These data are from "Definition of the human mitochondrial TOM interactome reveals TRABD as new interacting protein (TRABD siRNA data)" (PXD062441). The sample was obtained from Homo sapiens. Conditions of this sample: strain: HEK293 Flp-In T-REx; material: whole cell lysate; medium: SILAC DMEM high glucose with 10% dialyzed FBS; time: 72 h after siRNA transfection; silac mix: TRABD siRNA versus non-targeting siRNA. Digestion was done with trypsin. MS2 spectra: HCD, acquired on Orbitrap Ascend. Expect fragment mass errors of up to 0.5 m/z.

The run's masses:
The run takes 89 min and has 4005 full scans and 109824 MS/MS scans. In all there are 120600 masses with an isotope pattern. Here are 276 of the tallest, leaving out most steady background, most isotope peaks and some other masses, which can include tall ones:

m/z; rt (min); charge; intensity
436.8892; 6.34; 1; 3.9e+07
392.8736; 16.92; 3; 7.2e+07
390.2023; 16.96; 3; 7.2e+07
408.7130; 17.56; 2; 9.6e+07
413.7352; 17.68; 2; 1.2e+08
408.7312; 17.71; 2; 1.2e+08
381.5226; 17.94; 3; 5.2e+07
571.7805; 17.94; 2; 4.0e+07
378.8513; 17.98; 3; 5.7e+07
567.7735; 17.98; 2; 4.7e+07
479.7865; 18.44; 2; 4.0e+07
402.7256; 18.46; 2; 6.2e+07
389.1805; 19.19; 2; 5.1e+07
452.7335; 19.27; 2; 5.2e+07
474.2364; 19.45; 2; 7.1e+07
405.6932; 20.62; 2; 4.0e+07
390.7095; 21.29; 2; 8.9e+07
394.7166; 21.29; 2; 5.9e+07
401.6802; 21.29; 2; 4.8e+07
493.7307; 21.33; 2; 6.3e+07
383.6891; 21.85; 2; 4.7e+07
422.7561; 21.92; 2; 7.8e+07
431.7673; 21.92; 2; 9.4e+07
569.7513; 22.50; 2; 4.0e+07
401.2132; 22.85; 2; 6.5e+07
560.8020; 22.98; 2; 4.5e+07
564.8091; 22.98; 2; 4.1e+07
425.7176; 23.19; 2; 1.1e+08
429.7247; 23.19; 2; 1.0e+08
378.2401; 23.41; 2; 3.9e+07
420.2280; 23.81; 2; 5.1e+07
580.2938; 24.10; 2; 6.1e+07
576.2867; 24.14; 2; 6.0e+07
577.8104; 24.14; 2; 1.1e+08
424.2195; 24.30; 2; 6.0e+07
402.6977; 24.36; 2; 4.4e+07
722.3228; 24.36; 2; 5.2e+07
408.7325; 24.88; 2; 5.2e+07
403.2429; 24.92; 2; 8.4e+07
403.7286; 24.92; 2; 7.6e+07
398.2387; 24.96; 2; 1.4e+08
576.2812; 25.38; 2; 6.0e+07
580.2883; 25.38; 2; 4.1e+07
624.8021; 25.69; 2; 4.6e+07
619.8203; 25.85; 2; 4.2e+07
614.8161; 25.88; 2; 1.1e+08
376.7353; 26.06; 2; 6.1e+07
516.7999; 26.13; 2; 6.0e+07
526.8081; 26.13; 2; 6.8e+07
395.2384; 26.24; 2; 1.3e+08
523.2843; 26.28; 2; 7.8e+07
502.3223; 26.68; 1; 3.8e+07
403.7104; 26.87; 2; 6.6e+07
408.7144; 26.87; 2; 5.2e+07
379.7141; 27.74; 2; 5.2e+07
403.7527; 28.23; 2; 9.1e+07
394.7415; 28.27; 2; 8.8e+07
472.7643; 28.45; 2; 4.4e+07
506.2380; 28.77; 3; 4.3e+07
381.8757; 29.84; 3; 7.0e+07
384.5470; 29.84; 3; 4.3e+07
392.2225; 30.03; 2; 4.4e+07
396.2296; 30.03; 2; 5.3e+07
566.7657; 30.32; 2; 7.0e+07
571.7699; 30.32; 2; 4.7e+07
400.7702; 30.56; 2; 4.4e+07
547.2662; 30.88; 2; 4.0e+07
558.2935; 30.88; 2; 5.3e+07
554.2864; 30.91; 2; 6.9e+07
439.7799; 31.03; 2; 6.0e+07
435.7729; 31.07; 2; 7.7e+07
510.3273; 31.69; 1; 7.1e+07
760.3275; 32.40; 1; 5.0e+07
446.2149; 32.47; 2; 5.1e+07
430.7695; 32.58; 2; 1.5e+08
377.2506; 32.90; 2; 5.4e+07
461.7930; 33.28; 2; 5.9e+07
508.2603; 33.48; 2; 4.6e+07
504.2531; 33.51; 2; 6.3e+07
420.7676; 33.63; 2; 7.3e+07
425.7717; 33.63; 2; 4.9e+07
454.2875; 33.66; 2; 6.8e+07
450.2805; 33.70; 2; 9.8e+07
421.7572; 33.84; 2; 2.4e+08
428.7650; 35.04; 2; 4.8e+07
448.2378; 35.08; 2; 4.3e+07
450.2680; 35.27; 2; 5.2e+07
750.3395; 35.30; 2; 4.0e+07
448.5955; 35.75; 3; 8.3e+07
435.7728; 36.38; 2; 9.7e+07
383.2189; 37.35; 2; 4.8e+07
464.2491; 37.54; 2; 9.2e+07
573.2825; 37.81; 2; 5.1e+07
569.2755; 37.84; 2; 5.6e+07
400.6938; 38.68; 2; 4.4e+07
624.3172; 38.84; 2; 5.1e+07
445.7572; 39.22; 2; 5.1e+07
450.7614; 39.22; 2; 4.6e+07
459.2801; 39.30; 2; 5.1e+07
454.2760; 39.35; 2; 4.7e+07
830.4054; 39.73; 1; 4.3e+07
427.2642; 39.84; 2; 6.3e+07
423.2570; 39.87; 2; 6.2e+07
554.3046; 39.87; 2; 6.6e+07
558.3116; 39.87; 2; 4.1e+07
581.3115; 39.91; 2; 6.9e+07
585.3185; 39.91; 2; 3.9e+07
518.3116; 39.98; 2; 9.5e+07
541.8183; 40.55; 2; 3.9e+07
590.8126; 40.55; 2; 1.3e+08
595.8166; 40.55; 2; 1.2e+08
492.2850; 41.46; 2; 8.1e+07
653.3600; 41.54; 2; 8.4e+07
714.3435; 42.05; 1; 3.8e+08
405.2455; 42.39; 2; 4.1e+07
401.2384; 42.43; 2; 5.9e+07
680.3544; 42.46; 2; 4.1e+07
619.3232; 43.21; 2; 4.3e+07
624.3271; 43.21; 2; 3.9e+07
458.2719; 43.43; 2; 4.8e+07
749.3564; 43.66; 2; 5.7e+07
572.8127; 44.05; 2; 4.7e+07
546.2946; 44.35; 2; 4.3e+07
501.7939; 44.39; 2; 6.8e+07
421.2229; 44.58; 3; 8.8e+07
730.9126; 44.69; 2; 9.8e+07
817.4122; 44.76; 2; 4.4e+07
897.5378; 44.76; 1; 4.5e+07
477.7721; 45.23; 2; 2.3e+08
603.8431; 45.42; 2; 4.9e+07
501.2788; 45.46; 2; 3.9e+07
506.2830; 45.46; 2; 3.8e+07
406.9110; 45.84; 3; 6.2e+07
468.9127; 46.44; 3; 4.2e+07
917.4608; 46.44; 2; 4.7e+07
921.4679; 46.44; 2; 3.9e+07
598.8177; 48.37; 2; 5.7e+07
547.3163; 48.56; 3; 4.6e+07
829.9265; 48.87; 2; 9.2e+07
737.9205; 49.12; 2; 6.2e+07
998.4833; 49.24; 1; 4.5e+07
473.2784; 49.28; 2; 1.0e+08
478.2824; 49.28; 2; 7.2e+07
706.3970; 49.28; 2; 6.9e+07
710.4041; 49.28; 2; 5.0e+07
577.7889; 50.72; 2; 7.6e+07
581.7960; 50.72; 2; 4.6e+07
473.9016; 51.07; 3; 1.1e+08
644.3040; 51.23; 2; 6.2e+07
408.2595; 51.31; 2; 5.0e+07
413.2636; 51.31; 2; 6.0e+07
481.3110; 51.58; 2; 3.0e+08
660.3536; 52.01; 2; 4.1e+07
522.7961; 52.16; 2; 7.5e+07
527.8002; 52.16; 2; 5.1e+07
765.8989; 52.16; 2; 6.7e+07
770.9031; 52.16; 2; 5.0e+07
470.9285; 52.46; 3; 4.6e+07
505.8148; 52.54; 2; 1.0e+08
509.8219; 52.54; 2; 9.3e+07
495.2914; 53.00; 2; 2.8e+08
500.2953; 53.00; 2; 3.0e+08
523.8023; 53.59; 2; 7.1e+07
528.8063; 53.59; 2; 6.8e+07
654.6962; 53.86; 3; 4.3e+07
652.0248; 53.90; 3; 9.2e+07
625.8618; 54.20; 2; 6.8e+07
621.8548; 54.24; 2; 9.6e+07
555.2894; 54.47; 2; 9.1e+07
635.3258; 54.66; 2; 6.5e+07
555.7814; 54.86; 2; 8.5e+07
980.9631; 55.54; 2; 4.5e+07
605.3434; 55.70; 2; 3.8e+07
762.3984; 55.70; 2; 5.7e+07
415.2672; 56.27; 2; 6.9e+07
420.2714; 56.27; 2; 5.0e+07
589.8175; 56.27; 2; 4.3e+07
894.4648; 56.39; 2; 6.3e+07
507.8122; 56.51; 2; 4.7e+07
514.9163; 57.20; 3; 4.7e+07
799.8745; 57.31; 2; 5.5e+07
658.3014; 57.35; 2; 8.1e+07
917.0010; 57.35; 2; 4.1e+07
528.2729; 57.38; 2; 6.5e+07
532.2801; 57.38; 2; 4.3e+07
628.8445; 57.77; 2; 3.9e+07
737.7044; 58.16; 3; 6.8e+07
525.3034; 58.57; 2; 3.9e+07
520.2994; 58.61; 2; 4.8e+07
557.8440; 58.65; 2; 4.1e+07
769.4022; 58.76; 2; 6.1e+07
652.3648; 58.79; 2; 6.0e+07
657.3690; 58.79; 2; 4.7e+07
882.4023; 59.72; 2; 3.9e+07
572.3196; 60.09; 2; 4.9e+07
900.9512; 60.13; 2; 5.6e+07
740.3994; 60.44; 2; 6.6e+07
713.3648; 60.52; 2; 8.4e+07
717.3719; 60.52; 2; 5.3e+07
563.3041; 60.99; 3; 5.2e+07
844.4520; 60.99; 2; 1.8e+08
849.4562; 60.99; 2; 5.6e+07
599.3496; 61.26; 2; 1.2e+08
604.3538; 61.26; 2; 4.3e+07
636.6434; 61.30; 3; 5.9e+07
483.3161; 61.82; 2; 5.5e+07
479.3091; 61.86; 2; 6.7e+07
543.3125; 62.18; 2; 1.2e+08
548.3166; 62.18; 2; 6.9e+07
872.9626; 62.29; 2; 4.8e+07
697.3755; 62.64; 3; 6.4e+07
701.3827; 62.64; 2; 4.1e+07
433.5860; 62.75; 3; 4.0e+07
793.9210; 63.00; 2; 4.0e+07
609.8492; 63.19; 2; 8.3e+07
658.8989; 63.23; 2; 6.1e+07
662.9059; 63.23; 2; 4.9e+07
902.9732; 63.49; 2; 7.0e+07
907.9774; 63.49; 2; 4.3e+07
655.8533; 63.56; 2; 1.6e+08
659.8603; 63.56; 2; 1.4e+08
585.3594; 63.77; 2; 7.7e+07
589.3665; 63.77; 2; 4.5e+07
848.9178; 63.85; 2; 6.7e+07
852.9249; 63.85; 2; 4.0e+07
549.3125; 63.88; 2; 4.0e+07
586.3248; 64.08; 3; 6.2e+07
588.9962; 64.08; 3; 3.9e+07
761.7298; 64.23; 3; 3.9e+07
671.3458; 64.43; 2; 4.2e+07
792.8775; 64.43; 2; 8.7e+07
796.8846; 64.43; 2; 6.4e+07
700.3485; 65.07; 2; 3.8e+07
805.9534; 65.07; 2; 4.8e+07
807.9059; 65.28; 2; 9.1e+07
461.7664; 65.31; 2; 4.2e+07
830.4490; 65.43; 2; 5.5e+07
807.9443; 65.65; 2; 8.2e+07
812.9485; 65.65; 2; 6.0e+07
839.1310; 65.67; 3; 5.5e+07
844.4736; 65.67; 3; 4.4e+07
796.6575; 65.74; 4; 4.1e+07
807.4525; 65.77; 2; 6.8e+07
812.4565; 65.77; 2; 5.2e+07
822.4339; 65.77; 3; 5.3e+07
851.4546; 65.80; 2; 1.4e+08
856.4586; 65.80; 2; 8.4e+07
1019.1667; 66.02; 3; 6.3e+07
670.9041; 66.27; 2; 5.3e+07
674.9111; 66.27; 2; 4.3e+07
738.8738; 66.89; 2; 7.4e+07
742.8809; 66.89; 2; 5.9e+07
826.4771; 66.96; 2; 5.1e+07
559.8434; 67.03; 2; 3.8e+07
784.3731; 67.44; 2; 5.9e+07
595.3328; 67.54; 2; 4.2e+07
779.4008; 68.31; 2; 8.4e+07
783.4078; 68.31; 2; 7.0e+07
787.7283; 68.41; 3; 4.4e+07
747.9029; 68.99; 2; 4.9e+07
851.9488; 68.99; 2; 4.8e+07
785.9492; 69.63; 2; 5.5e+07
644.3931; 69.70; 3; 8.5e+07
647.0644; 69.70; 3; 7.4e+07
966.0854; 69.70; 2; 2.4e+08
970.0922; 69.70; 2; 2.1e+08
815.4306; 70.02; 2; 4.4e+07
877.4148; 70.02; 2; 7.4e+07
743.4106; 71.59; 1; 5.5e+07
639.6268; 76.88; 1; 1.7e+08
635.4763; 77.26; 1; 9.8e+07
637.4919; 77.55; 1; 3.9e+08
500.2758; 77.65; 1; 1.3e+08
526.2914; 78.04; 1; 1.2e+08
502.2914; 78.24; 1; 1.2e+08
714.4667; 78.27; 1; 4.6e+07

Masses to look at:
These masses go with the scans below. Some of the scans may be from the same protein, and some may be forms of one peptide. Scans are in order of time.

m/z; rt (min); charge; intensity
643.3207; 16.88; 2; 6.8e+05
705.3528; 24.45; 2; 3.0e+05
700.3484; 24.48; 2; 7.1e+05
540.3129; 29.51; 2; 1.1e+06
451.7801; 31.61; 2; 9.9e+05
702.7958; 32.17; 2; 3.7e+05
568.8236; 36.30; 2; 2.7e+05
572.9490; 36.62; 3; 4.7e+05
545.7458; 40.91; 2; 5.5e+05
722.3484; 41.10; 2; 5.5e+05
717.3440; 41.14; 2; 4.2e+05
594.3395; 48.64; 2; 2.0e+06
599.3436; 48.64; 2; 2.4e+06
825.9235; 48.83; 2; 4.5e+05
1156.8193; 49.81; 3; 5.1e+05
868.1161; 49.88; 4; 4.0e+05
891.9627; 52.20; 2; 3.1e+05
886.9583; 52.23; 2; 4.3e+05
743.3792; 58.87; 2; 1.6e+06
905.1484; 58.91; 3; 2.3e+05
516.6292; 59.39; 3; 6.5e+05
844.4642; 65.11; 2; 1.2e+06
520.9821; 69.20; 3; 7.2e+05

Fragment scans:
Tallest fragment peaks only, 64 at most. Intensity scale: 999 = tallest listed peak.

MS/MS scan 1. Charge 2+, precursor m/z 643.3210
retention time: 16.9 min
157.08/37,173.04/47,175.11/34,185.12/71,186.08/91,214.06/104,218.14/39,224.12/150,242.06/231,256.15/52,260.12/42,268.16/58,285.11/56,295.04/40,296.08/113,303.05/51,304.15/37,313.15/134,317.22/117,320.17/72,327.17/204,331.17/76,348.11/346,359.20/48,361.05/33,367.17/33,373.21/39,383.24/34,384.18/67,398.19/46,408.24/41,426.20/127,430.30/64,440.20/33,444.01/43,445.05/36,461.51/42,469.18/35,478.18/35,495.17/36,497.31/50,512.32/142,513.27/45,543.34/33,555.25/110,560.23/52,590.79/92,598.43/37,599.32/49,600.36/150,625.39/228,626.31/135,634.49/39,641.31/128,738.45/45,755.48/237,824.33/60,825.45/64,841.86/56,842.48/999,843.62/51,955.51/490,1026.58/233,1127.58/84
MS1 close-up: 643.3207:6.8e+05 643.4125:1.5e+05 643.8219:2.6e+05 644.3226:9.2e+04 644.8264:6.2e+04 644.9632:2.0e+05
Top candidate: ASTALSNEQQAR[+10.0083] (99%)
Annotated peaks:
185.12: y1
242.06: b3-H2O
256.15: y2
260.12: b3
313.15: b4-H2O
331.17: b4
367.17: y3-NH3
384.18: y3
426.20: b5-H2O
512.32: y4
555.25: y10-H2O^2+
634.49: parent-H2O^2+
641.31: y5
738.45: y6-NH3
755.48: y6
824.33: y7-H2O
825.45: y7-NH3
842.48: y7
843.62: y7 M+1
955.51: y8
1026.58: y9
1127.58: y10

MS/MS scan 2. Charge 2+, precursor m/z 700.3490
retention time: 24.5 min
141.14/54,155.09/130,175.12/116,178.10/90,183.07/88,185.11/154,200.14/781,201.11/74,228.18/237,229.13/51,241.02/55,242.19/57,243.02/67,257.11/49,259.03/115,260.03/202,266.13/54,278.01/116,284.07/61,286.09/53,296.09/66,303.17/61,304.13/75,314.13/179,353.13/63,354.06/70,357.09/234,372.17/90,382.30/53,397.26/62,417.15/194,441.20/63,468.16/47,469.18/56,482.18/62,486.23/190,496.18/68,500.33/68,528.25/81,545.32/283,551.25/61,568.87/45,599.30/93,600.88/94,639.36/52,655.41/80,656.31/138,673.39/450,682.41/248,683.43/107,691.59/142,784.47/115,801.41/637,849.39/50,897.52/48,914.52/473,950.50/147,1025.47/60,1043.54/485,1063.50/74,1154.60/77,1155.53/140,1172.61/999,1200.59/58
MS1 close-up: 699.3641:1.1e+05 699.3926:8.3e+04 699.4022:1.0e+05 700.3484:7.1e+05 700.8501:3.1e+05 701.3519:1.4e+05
Top candidate: NIEELQQQNQR (99%)
Annotated peaks:
175.12: y1
200.14: a2
228.18: b2
286.09: y2-NH3
303.17: y2
357.09: b3
417.15: y3
468.16: b4-H2O
469.18: b4-NH3
486.23: b4
528.25: y4-NH3
545.32: y4
599.30: b5
656.31: y5-NH3
673.39: y5
691.59: parent-H2O^2+
784.47: y6-NH3
801.41: y6
897.52: y7-NH3
914.52: y7
1025.47: y8-H2O
1043.54: y8
1154.60: y9-H2O
1155.53: y9-NH3
1172.61: y9

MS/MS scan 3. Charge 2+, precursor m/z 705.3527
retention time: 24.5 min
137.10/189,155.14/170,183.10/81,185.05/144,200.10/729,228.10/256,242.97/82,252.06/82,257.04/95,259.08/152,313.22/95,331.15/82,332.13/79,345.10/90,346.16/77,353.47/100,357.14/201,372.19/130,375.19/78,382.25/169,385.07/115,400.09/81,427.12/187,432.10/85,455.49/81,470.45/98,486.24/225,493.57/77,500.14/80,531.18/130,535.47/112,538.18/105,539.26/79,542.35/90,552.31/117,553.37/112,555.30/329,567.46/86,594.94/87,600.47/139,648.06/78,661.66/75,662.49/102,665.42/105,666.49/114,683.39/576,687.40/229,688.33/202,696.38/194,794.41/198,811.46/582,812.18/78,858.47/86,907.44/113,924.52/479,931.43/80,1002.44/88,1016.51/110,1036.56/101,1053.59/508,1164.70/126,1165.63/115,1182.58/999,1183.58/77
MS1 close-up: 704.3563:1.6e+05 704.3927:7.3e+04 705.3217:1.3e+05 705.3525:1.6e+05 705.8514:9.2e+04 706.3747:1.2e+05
Relative to scan 2, the neutral mass is about 10.01 Da heavier. Shared peaks include that scan's b2, b3 and b4. Moved by the same mass: scan 2's y1 to 185.05, y2 to 313.22, y3 to 427.12, y4 to 555.30, y5 to 683.39.
Top candidate: NIEELQQQNQR[+10.0083] (99%)
Annotated peaks:
185.05: y1
200.10: a2
228.10: b2
313.22: y2
357.14: b3
427.12: y3
486.24: b4
555.30: y4
683.39: y5
696.38: parent-H2O^2+
794.41: y6-NH3
811.46: y6
907.44: y7-NH3
924.52: y7
1036.56: y8-NH3
1053.59: y8
1182.58: y9
1183.58: y9 M+1

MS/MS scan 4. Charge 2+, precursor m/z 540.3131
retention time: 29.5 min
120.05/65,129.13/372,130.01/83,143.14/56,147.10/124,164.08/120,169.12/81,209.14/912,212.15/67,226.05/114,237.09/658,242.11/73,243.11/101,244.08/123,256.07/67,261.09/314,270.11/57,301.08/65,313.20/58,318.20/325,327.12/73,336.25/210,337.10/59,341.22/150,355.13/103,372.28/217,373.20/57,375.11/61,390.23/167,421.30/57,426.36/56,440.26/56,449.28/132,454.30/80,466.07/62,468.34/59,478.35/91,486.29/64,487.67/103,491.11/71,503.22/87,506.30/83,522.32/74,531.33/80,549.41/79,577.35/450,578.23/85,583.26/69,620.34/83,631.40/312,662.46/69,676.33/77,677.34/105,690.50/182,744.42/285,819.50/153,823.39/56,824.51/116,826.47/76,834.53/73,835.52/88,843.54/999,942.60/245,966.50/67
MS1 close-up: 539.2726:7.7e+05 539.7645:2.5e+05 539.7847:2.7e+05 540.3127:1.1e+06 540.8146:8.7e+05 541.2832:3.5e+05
Top candidate: HVVLGAIENK (99%)
Annotated peaks:
129.13: y1-H2O
147.10: y1
209.14: a2
237.09: b2
243.11: y2-H2O
244.08: y2-NH3
261.09: y2
318.20: b3-H2O
336.25: b3
390.23: y3
421.30: a4
449.28: b4
478.35: a5
486.29: y4-NH3
503.22: y4
506.30: b5
531.33: parent-H2O^2+
549.41: a6
577.35: b6
578.23: b6 M+1
631.40: y6
662.46: a7
690.50: b7
744.42: y7
819.50: b8
826.47: y8-NH3
843.54: y8
942.60: y9

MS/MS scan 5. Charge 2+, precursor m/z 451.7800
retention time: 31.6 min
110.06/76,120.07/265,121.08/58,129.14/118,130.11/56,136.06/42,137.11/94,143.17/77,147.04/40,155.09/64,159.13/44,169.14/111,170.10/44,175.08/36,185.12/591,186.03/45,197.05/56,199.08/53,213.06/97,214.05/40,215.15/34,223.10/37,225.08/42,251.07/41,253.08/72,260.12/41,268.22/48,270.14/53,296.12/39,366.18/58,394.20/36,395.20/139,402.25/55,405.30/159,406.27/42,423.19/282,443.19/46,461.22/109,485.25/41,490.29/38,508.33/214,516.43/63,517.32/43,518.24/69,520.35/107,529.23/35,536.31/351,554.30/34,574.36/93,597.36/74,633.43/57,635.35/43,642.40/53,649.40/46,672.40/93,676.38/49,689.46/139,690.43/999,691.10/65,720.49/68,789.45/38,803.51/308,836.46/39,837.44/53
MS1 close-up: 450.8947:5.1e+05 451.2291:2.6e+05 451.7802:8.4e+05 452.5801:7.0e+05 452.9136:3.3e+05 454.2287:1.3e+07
Top candidate: VIGIDHIK[+8.0142] (99%)
Annotated peaks:
110.06: immonium H
137.11: y1-H2O
155.09: y1
185.12: a2
213.06: b2
268.22: y2
270.14: b3
405.30: y3
406.27: y3 M+1
520.35: y4
633.43: y5
635.35: b6
672.40: y6-H2O
690.43: y6
720.49: a7
803.51: y7

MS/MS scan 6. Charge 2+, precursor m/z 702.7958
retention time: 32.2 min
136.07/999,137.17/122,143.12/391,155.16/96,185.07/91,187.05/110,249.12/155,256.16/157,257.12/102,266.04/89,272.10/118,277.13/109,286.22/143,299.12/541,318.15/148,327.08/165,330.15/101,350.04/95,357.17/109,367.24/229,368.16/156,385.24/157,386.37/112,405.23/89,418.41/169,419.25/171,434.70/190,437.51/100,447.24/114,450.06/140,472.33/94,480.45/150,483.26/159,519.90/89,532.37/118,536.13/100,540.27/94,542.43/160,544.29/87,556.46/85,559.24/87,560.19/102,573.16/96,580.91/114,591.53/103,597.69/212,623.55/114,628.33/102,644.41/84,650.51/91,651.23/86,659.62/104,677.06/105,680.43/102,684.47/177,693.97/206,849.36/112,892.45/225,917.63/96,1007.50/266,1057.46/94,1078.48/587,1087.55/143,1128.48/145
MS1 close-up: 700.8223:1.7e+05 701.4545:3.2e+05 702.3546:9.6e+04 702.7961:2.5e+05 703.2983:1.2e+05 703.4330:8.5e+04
Top candidate: YYADGEDAYAMK[+8.0142] (99%)
Annotated peaks:
155.16: y1
286.22: y2
299.12: a2
327.08: b2
357.17: y3
418.41: y7^2+
693.97: parent-H2O^2+
892.45: y8
1007.50: y9
1078.48: y10

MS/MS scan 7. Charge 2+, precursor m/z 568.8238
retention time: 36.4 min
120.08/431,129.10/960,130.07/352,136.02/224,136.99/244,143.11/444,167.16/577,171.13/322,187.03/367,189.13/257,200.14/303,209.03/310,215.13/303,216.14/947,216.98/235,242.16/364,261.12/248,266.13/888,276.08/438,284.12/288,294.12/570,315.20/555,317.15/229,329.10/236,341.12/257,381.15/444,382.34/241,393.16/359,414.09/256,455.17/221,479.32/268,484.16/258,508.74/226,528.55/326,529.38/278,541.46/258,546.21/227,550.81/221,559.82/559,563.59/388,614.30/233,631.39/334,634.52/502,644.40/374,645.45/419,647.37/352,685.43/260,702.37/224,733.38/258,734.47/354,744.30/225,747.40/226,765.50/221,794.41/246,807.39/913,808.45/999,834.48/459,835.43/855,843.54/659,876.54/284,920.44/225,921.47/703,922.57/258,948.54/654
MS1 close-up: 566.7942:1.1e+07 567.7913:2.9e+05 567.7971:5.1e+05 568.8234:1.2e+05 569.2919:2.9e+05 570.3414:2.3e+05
Top candidate: H[+57.0215]VVLGAIENK (30%); alternatively [+57.0215]-HVVLGAIENK (30%)
Same sequence; the site is what is uncertain.
Annotated peaks for the leading candidate:
129.10: y1-H2O
167.16: a1
261.12: y2
266.13: a2
294.12: b2
393.16: b3
559.82: parent-H2O^2+
614.30: y6-NH3
631.39: y6
634.52: b6
744.30: y7
747.40: b7
843.54: y8
876.54: b8

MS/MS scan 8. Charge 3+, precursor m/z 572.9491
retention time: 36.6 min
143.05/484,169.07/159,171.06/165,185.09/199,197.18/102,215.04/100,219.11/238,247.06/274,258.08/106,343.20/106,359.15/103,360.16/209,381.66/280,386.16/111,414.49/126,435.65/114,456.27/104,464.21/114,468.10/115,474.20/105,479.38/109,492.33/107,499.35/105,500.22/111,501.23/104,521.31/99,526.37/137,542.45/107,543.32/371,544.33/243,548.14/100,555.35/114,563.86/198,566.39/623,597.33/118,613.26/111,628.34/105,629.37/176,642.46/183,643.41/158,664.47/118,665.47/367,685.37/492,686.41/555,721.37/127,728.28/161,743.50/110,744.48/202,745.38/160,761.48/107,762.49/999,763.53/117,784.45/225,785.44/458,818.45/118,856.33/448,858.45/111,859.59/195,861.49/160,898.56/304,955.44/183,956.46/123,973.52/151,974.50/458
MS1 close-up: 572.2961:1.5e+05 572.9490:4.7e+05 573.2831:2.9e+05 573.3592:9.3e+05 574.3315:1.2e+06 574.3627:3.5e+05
Top candidate: MQEHSDQVPVGNIPR[+10.0083] (99%)
Annotated peaks:
185.09: y1
492.33: y4-NH3
566.39: y5
613.26: b5
665.47: y6
728.28: b6
762.49: y7
763.53: y7 M+1
856.33: b7
861.49: y8
955.44: b8
956.46: b8 M+1

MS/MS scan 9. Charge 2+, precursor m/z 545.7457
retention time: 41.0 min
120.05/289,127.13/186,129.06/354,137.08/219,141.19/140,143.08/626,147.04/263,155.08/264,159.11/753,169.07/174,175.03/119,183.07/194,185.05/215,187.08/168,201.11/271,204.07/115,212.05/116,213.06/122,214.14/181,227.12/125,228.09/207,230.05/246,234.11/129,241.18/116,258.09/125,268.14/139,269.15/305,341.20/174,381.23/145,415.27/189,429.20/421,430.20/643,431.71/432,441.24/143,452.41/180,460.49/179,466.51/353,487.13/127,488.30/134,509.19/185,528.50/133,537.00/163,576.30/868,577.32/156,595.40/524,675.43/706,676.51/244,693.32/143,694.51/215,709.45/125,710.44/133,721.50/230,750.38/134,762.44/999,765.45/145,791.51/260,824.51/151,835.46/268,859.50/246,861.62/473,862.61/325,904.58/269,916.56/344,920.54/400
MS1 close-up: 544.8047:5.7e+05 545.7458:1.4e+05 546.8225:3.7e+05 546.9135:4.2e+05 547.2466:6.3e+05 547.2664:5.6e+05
Top candidate: DNWVFC[+57.0215]GGK[+8.0142] (99%)
Annotated peaks:
120.05: immonium F
137.08: y1-H2O
155.08: y1
159.11: immonium W
212.05: b2-H2O or y2
213.06: b2-NH3
230.05: b2
269.15: y3
429.20: y4
488.30: y8^2+
537.00: parent-H2O^2+
576.30: y5
577.32: y5 M+1
675.43: y6
676.51: y6 M+1

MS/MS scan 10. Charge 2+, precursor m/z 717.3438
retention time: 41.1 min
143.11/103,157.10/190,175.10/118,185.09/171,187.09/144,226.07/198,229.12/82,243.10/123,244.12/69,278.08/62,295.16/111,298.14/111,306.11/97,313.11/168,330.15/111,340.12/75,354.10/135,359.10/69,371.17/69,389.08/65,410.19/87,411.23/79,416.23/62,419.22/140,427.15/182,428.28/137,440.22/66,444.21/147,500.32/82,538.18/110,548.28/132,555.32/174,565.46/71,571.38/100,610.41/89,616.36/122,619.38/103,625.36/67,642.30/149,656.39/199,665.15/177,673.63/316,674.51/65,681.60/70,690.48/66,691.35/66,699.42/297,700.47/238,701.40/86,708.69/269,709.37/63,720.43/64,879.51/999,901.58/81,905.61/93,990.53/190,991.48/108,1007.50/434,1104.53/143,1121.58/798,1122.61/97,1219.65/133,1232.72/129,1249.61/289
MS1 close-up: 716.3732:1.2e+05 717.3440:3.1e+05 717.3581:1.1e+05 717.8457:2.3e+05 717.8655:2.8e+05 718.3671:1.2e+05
Top candidate: SPQNQYPAELMR (99%)
Annotated peaks:
157.10: a2 or y1-H2O
175.10: y1
185.09: b2
295.16: b3-H2O
306.11: y2
313.11: b3
410.19: b4-NH3
419.22: y3
427.15: b4
440.22: y7^2+
538.18: b5-NH3
548.28: y4
555.32: b5
619.38: y5
625.36: y10^2+
673.63: y11^2+
879.51: y7
1007.50: y8
1104.53: y9-NH3
1121.58: y9
1122.61: y9 M+1
1249.61: y10

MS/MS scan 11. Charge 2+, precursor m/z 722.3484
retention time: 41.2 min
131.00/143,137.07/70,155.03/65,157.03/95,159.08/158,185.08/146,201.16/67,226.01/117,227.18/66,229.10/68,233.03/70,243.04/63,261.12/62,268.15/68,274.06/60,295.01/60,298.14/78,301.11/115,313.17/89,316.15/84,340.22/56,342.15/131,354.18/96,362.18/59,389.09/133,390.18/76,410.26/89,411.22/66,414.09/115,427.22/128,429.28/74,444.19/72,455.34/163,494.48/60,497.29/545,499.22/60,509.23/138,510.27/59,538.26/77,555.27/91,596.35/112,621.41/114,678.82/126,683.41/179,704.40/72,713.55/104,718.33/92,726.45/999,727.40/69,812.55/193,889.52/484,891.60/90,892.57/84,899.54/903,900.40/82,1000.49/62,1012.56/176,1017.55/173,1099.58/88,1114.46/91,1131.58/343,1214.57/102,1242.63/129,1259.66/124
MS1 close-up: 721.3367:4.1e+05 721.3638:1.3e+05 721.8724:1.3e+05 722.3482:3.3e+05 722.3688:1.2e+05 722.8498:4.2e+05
Relative to scan 10, the neutral mass is about 10.01 Da heavier. Recurring here: that scan's b3, b4 and b5. Moved by the same mass: scan 10's y2 to 316.15, y3 to 429.28, y7 to 889.52, y8 to 1017.55, y9 to 1131.58.
Top candidate: SPQNQYPAELMR[+10.0083] (99%)
Annotated peaks:
157.03: a2
185.08: y1 or b2
298.14: y2-H2O
313.17: b3
316.15: y2
410.26: b4-NH3
427.22: b4
429.28: y3
509.23: y8^2+
538.26: b5-NH3
555.27: b5
678.82: y11^2+
713.55: parent-H2O^2+
718.33: b6
726.45: y6
727.40: y6 M+1
889.52: y7
1000.49: y8-NH3
1017.55: y8
1131.58: y9
1242.63: b11-NH3 or y10-NH3
1259.66: y10 or b11

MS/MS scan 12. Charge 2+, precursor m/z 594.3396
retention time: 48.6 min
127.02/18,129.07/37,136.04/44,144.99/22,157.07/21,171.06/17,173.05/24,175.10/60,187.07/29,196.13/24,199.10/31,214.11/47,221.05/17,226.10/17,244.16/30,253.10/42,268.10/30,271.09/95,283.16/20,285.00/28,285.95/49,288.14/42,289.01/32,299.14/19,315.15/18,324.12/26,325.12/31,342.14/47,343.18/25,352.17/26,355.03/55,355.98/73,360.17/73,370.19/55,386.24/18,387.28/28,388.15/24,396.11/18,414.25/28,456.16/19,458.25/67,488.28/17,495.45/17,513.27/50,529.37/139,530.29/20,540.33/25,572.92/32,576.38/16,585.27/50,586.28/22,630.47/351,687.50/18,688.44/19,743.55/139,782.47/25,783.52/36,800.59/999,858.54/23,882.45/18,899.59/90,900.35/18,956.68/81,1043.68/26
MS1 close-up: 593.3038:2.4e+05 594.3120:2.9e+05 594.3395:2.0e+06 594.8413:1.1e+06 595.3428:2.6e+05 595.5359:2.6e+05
Top candidate: GSSGVGLTAAVLR (99%)
Annotated peaks:
144.99: b2
157.07: y1-H2O
175.10: y1
214.11: b3-H2O
271.09: b4-H2O
288.14: y2
360.17: a5
387.28: y3
458.25: y4
529.37: y5
530.29: y5 M+1
540.33: b7-H2O
630.47: y6
743.55: y7
782.47: y8-H2O
800.59: y8
899.59: y9
956.68: y10
1043.68: y11

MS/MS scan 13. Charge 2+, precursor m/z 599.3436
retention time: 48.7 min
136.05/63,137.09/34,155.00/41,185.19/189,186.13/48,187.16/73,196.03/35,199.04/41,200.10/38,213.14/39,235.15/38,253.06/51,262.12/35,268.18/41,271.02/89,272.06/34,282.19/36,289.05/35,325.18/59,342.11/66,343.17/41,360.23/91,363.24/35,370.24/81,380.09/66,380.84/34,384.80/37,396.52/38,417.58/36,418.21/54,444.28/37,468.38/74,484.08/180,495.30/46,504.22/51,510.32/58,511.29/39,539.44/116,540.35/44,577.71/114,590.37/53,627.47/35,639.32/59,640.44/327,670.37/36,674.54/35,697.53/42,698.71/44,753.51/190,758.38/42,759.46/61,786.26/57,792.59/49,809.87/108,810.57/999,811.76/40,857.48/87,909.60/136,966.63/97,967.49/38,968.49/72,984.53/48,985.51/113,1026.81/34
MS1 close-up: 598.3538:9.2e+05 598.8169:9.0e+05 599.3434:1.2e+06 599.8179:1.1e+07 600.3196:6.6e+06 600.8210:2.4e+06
Relative to scan 12, this peptide measures about 10.01 Da heavier. Moved by the same mass: that scan's y1 to 185.19, y4 to 468.38, y5 to 539.44, y6 to 640.44, y7 to 753.51.
Top candidate: GSSGVGLTAAVLR[+10.0083] (99%)
Annotated peaks:
185.19: y1
271.02: b4-H2O
360.23: a5
370.24: b5-H2O
468.38: y4
484.08: y10^2+
539.44: y5
640.44: y6
753.51: y7
792.59: y8-H2O
810.57: y8
811.76: y8 M+1
909.60: y9
966.63: y10
967.49: y10 M+1
985.51: a12

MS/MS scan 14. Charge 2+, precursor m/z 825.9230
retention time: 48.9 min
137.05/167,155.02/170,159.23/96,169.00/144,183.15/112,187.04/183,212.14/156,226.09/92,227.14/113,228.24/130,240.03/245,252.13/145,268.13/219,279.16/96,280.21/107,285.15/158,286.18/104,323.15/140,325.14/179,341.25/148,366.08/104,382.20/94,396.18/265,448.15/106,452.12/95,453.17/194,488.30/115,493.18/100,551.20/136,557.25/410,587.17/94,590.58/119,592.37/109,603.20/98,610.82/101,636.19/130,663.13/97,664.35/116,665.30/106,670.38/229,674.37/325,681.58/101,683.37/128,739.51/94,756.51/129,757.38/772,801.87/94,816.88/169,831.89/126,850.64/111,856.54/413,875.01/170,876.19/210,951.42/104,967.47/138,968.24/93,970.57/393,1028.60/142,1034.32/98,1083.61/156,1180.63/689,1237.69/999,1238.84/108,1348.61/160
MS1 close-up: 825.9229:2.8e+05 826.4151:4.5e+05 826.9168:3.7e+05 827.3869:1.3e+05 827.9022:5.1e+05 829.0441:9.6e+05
Top candidate: EGVQGPLNVSLSEEGK[+8.0142] (99%)
Annotated peaks:
137.05: y1-H2O
155.02: y1
159.23: a2
169.00: b2-H2O
187.04: b2
212.14: y2
268.13: b3-H2O
286.18: b3
323.15: y3-H2O
341.25: y3
396.18: b4-H2O
453.17: y4-NH3 or b5-H2O
551.20: b6-NH3
557.25: y5
664.35: b7-NH3
670.38: y6
674.37: y13-H2O^2+
683.37: y13^2+
757.38: y7
816.88: parent-H2O^2+
856.54: y8
970.57: y9
1083.61: y10
1180.63: y11
1237.69: y12
1238.84: y12 M+1

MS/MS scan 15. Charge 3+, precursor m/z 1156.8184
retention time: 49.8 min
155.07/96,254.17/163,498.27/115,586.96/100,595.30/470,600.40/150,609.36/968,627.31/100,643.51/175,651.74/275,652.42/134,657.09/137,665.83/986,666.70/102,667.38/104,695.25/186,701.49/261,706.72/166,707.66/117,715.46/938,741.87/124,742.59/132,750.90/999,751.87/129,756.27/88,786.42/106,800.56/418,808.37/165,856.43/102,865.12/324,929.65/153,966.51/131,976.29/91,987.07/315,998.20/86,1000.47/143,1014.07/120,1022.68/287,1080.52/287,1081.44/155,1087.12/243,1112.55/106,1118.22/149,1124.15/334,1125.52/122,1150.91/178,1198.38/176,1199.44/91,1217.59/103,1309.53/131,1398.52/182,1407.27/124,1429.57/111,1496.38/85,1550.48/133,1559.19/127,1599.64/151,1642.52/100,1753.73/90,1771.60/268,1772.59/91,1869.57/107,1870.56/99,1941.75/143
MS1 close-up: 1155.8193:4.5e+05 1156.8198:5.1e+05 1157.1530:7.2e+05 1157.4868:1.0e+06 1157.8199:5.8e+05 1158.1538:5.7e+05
Top candidate: unassigned

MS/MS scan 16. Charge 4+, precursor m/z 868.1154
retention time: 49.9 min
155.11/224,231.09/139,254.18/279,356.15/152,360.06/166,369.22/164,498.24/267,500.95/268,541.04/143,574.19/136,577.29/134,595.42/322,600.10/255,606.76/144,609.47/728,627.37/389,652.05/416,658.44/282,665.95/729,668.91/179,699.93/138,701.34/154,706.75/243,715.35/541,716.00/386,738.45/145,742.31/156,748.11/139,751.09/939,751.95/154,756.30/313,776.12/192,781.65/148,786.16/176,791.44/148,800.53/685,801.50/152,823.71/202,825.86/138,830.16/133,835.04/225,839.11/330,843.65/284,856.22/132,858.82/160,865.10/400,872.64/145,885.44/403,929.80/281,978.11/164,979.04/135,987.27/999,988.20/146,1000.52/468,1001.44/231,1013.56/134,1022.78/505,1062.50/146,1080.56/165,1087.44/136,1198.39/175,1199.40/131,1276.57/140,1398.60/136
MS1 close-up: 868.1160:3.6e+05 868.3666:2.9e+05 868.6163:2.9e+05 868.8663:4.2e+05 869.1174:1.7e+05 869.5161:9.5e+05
Top candidate: unknown

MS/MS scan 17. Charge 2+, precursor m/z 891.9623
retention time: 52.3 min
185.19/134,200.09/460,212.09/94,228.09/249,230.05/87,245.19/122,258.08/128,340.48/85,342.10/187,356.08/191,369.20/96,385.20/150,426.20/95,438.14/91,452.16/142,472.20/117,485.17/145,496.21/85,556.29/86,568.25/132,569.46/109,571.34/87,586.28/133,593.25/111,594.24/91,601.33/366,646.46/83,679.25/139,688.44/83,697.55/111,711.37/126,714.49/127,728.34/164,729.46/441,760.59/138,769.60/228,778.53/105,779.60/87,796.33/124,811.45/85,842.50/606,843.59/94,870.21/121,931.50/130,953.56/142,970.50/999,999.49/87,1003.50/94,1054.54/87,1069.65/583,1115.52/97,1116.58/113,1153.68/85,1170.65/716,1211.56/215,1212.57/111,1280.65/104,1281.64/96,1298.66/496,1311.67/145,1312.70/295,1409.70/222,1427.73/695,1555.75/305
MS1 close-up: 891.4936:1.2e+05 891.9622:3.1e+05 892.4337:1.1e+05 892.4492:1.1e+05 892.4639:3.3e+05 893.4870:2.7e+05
Top candidate: NLQEQTVQLQSELSR[+10.0083] (99%)
Annotated peaks:
185.19: y1
200.09: a2
228.09: b2
356.08: b3
385.20: y3
485.17: b4
496.21: y4-H2O
601.33: y5
711.37: y6-H2O
714.49: y12^2+ or b6
729.46: y6
778.53: y13^2+
796.33: b7-NH3
842.50: y7
843.59: y7 M+1
970.50: y8
1054.54: b9
1069.65: y9
1170.65: y10
1280.65: y11-H2O
1298.66: y11
1409.70: y12-H2O
1427.73: y12
1555.75: y13

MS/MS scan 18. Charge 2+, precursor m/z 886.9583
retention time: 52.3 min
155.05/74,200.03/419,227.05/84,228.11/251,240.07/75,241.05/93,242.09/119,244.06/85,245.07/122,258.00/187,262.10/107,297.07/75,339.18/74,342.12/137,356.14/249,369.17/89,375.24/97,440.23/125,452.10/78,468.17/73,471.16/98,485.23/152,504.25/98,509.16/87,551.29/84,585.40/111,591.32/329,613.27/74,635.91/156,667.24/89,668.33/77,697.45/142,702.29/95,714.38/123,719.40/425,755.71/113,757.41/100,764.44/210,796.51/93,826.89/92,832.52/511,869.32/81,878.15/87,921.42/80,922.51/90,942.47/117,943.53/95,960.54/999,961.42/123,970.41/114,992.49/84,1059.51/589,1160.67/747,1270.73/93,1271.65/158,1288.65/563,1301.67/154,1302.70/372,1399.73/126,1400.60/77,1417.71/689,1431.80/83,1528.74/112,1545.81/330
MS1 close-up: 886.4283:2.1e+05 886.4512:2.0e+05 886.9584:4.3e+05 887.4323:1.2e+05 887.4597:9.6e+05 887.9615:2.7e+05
Against scan 17, the neutral mass is about 10.01 Da lighter. Recurring here: that scan's b2, b3 and b4. Shifted by that mass: that scan's y3 to 375.24, y5 to 591.32, y6 to 719.40, y7 to 832.52, y8 to 960.54.
Top candidate: NLQEQTVQLQSELSR (99%)
Annotated peaks:
200.03: a2
228.11: b2
244.06: y2-H2O
245.07: y2-NH3
262.10: y2
339.18: b3-NH3
356.14: b3
375.24: y3
468.17: b4-NH3
485.23: b4
504.25: y4
585.40: a5
591.32: y5
613.27: b5
697.45: b6-NH3
702.29: y6-NH3
714.38: b6
719.40: y6
764.44: y13-H2O^2+
832.52: y7
878.15: parent-H2O^2+
942.47: y8-H2O
960.54: y8
961.42: y8 M+1
1059.51: y9
1160.67: y10
1270.73: y11-H2O
1271.65: y11-NH3
1288.65: y11
1399.73: y12-H2O
1400.60: y12-H2O M+1
1417.71: y12
1528.74: y13-NH3
1545.81: y13

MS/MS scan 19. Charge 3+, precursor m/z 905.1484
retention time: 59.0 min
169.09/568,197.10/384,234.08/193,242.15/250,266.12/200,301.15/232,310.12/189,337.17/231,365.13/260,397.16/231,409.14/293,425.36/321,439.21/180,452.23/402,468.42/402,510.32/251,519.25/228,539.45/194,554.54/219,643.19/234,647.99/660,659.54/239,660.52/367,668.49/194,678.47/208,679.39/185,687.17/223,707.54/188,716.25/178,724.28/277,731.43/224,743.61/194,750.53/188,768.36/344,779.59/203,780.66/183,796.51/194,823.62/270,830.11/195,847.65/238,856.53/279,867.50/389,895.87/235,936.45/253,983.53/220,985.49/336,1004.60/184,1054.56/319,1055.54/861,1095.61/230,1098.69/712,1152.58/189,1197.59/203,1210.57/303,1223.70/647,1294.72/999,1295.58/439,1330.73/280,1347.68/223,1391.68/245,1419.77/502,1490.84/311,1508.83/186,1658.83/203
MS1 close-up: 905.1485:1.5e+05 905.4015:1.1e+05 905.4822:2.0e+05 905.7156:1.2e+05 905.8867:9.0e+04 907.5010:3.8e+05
Top candidate: R[+10.0083]PSTSQTVSTPAPVPVIESTEAIEAK[+8.0142] (99%)
Annotated peaks:
337.17: y3-H2O
452.23: b4
468.42: y4
539.45: y5
647.99: y12^2+
668.49: y6
768.36: b7
830.11: y16^2+
856.53: y8
867.50: b8
936.45: b9-H2O
985.49: y9
1055.54: b10
1098.69: y10
1152.58: b11
1197.59: y11
1223.70: b12
1294.72: y12
1295.58: y12 M+1
1419.77: b14
1490.84: y14
1658.83: y16

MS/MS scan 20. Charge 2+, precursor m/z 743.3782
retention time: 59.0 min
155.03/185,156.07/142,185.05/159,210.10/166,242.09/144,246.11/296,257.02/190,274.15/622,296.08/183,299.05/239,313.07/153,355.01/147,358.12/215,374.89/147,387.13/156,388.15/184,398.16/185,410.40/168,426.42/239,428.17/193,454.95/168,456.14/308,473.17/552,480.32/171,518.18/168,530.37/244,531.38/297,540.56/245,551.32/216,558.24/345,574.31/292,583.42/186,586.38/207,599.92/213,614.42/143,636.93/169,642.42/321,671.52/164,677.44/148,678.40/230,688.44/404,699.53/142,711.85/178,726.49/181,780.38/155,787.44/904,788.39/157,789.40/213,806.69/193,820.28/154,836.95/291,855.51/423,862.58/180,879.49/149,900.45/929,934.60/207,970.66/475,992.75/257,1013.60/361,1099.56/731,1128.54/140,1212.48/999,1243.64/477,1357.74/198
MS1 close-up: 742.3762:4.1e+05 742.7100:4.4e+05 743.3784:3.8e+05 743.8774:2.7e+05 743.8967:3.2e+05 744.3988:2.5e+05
Top candidate: IC[+57.0215]LEDNVLMSGVK[+8.0142] (99%)
Annotated peaks:
155.03: y1
246.11: a2
274.15: b2
387.13: b3
398.16: y4
428.17: y8^2+
642.42: y6
855.51: y8
970.66: y9
1099.56: y10
1212.48: y11

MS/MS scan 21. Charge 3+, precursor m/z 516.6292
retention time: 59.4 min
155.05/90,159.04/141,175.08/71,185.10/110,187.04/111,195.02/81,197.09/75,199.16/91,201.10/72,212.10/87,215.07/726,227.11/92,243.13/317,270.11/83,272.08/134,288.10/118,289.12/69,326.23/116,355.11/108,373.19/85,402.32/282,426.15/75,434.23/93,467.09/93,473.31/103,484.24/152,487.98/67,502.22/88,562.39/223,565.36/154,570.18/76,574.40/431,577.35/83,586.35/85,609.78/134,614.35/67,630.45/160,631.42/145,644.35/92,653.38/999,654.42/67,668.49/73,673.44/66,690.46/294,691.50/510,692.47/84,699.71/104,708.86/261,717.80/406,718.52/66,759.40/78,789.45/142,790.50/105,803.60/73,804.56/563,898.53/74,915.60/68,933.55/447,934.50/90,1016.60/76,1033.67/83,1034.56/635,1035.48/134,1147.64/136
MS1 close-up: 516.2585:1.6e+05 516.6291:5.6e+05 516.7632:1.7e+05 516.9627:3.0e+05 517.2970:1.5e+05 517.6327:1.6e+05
Top candidate: LESALTELEQLR[+10.0083]K[+8.0142] (99%)
Annotated peaks:
155.05: y1
201.10: b4^2+
215.07: a2
243.13: b2
434.23: y3
562.39: y4
565.36: y9-H2O^2+
574.40: y9^2+
609.78: y10^2+
614.35: b11^2+
644.35: y11-H2O^2+
653.38: y11^2+
673.44: y5-H2O
691.50: y5
692.47: y5 M+1
708.86: y12-H2O^2+
717.80: y12^2+
804.56: y6
915.60: y7-H2O
933.55: y7
934.50: y7 M+1
1016.60: y8-H2O
1034.56: y8
1035.48: y8 M+1
1147.64: y9

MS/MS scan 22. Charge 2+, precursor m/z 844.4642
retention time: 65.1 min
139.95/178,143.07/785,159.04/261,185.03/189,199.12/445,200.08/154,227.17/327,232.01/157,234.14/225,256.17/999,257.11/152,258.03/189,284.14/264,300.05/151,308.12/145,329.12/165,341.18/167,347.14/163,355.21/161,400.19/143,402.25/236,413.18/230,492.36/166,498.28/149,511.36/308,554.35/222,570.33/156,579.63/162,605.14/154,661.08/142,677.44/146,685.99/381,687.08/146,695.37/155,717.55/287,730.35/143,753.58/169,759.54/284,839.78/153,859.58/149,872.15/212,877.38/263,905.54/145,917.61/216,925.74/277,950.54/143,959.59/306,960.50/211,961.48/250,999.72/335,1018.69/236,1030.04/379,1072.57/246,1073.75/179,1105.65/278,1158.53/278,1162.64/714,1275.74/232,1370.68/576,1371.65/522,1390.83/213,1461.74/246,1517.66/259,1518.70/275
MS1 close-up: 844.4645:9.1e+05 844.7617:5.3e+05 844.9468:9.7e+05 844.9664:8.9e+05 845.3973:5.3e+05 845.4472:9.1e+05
Top candidate: LIADLGSTSITNLGFR[+10.0083] (99%)
Annotated peaks:
185.03: y1
199.12: a2
227.17: b2
413.18: b4
498.28: a5
717.55: y6
917.61: y8
1018.69: y9
1072.57: b11
1073.75: b11 M+1
1105.65: y10
1162.64: y11
1275.74: y12
1390.83: y13
1461.74: y14

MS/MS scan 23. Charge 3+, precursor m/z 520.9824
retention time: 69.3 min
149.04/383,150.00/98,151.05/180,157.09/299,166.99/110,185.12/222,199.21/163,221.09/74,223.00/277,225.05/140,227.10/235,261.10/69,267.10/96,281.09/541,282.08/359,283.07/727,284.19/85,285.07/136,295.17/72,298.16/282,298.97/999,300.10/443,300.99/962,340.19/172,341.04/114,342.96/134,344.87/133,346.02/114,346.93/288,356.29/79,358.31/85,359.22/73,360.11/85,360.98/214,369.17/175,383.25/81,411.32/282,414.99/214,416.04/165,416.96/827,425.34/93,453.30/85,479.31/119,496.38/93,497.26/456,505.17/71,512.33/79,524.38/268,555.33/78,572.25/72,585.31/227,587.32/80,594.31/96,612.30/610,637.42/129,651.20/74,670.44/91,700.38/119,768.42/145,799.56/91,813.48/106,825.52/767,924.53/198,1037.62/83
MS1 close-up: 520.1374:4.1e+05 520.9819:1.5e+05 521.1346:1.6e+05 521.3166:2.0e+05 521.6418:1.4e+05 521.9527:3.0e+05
Top candidate: ALLLLLVGGVDQSPR[+10.0083] (99%)
Annotated peaks:
157.09: a2
185.12: y1 or b2
298.16: b3
356.29: y6^2+
369.17: y3
383.25: a4
411.32: b4
416.96: b9-H2O^2+
496.38: a5
497.26: y4
524.38: b5
594.31: y5-H2O
612.30: y5
637.42: b6
768.42: y7
825.52: y8
924.53: y9
1037.62: y10

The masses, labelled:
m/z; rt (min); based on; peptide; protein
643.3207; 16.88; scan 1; ASTALSNEQQAR[+10.0083]; TPR
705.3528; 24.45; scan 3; NIEELQQQNQR[+10.0083]; TPR
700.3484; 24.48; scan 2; NIEELQQQNQR; TPR
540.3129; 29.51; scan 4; HVVLGAIENK; NAA10
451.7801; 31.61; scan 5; VIGIDHIK[+8.0142]; PCMT1
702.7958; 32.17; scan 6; YYADGEDAYAMK[+8.0142]; NAA10 (or a close relative)
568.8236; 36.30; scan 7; H[+57.0215]VVLGAIENK (only a guess); NAA10, if the peptide is right
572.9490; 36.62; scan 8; MQEHSDQVPVGNIPR[+10.0083]; MCM7
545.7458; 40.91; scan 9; DNWVFC[+57.0215]GGK[+8.0142]; FAM3C
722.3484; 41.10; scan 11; SPQNQYPAELMR[+10.0083]; MCM7
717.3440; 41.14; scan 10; SPQNQYPAELMR; MCM7
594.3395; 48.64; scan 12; GSSGVGLTAAVLR; MCM7
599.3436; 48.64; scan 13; GSSGVGLTAAVLR[+10.0083]; MCM7
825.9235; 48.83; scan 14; EGVQGPLNVSLSEEGK[+8.0142]; TPR
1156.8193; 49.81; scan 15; unassigned; -
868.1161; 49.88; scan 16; unassigned; -
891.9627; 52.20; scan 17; NLQEQTVQLQSELSR[+10.0083]; TPR
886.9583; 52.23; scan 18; NLQEQTVQLQSELSR; TPR
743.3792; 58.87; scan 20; IC[+57.0215]LEDNVLMSGVK[+8.0142]; FAM3C
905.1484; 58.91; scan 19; R[+10.0083]PSTSQTVSTPAPVPVIESTEAIEAK[+8.0142]; TPR
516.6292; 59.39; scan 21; LESALTELEQLR[+10.0083]K[+8.0142]; TPR
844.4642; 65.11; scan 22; LIADLGSTSITNLGFR[+10.0083]; FAM3C
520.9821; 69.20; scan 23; ALLLLLVGGVDQSPR[+10.0083]; MCM7

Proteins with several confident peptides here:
- Scans 1, 2, 3, 14, 17, 18, 19 and 21: 6 peptides of Nucleoprotein TPR (TPR, P12270). These scans cover residues 542-552, 583-595, 644-669, 1054-1065, 1176-1191 and 1513-1527 of its 2363 residues.
- Scans 4 and 6: 2 peptides of N-alpha-acetyltransferase 10 (NAA10, P41227). These scans cover residues 137-148 and 170-179 of its 235 residues. 1 of the peptides could also come from a close relative. Scan 7 may belong here too.
- Scans 8, 10, 11, 12, 13 and 23: 4 peptides of DNA replication licensing factor MCM7 (MCM7, P33993). These scans cover residues 121-132, 237-251, 353-367 and 408-420 of its 719 residues.
- Scans 9, 20 and 22: 3 peptides of Protein FAM3C (FAM3C, Q92520). These scans cover residues 85-97 and 164-188 of its 227 residues.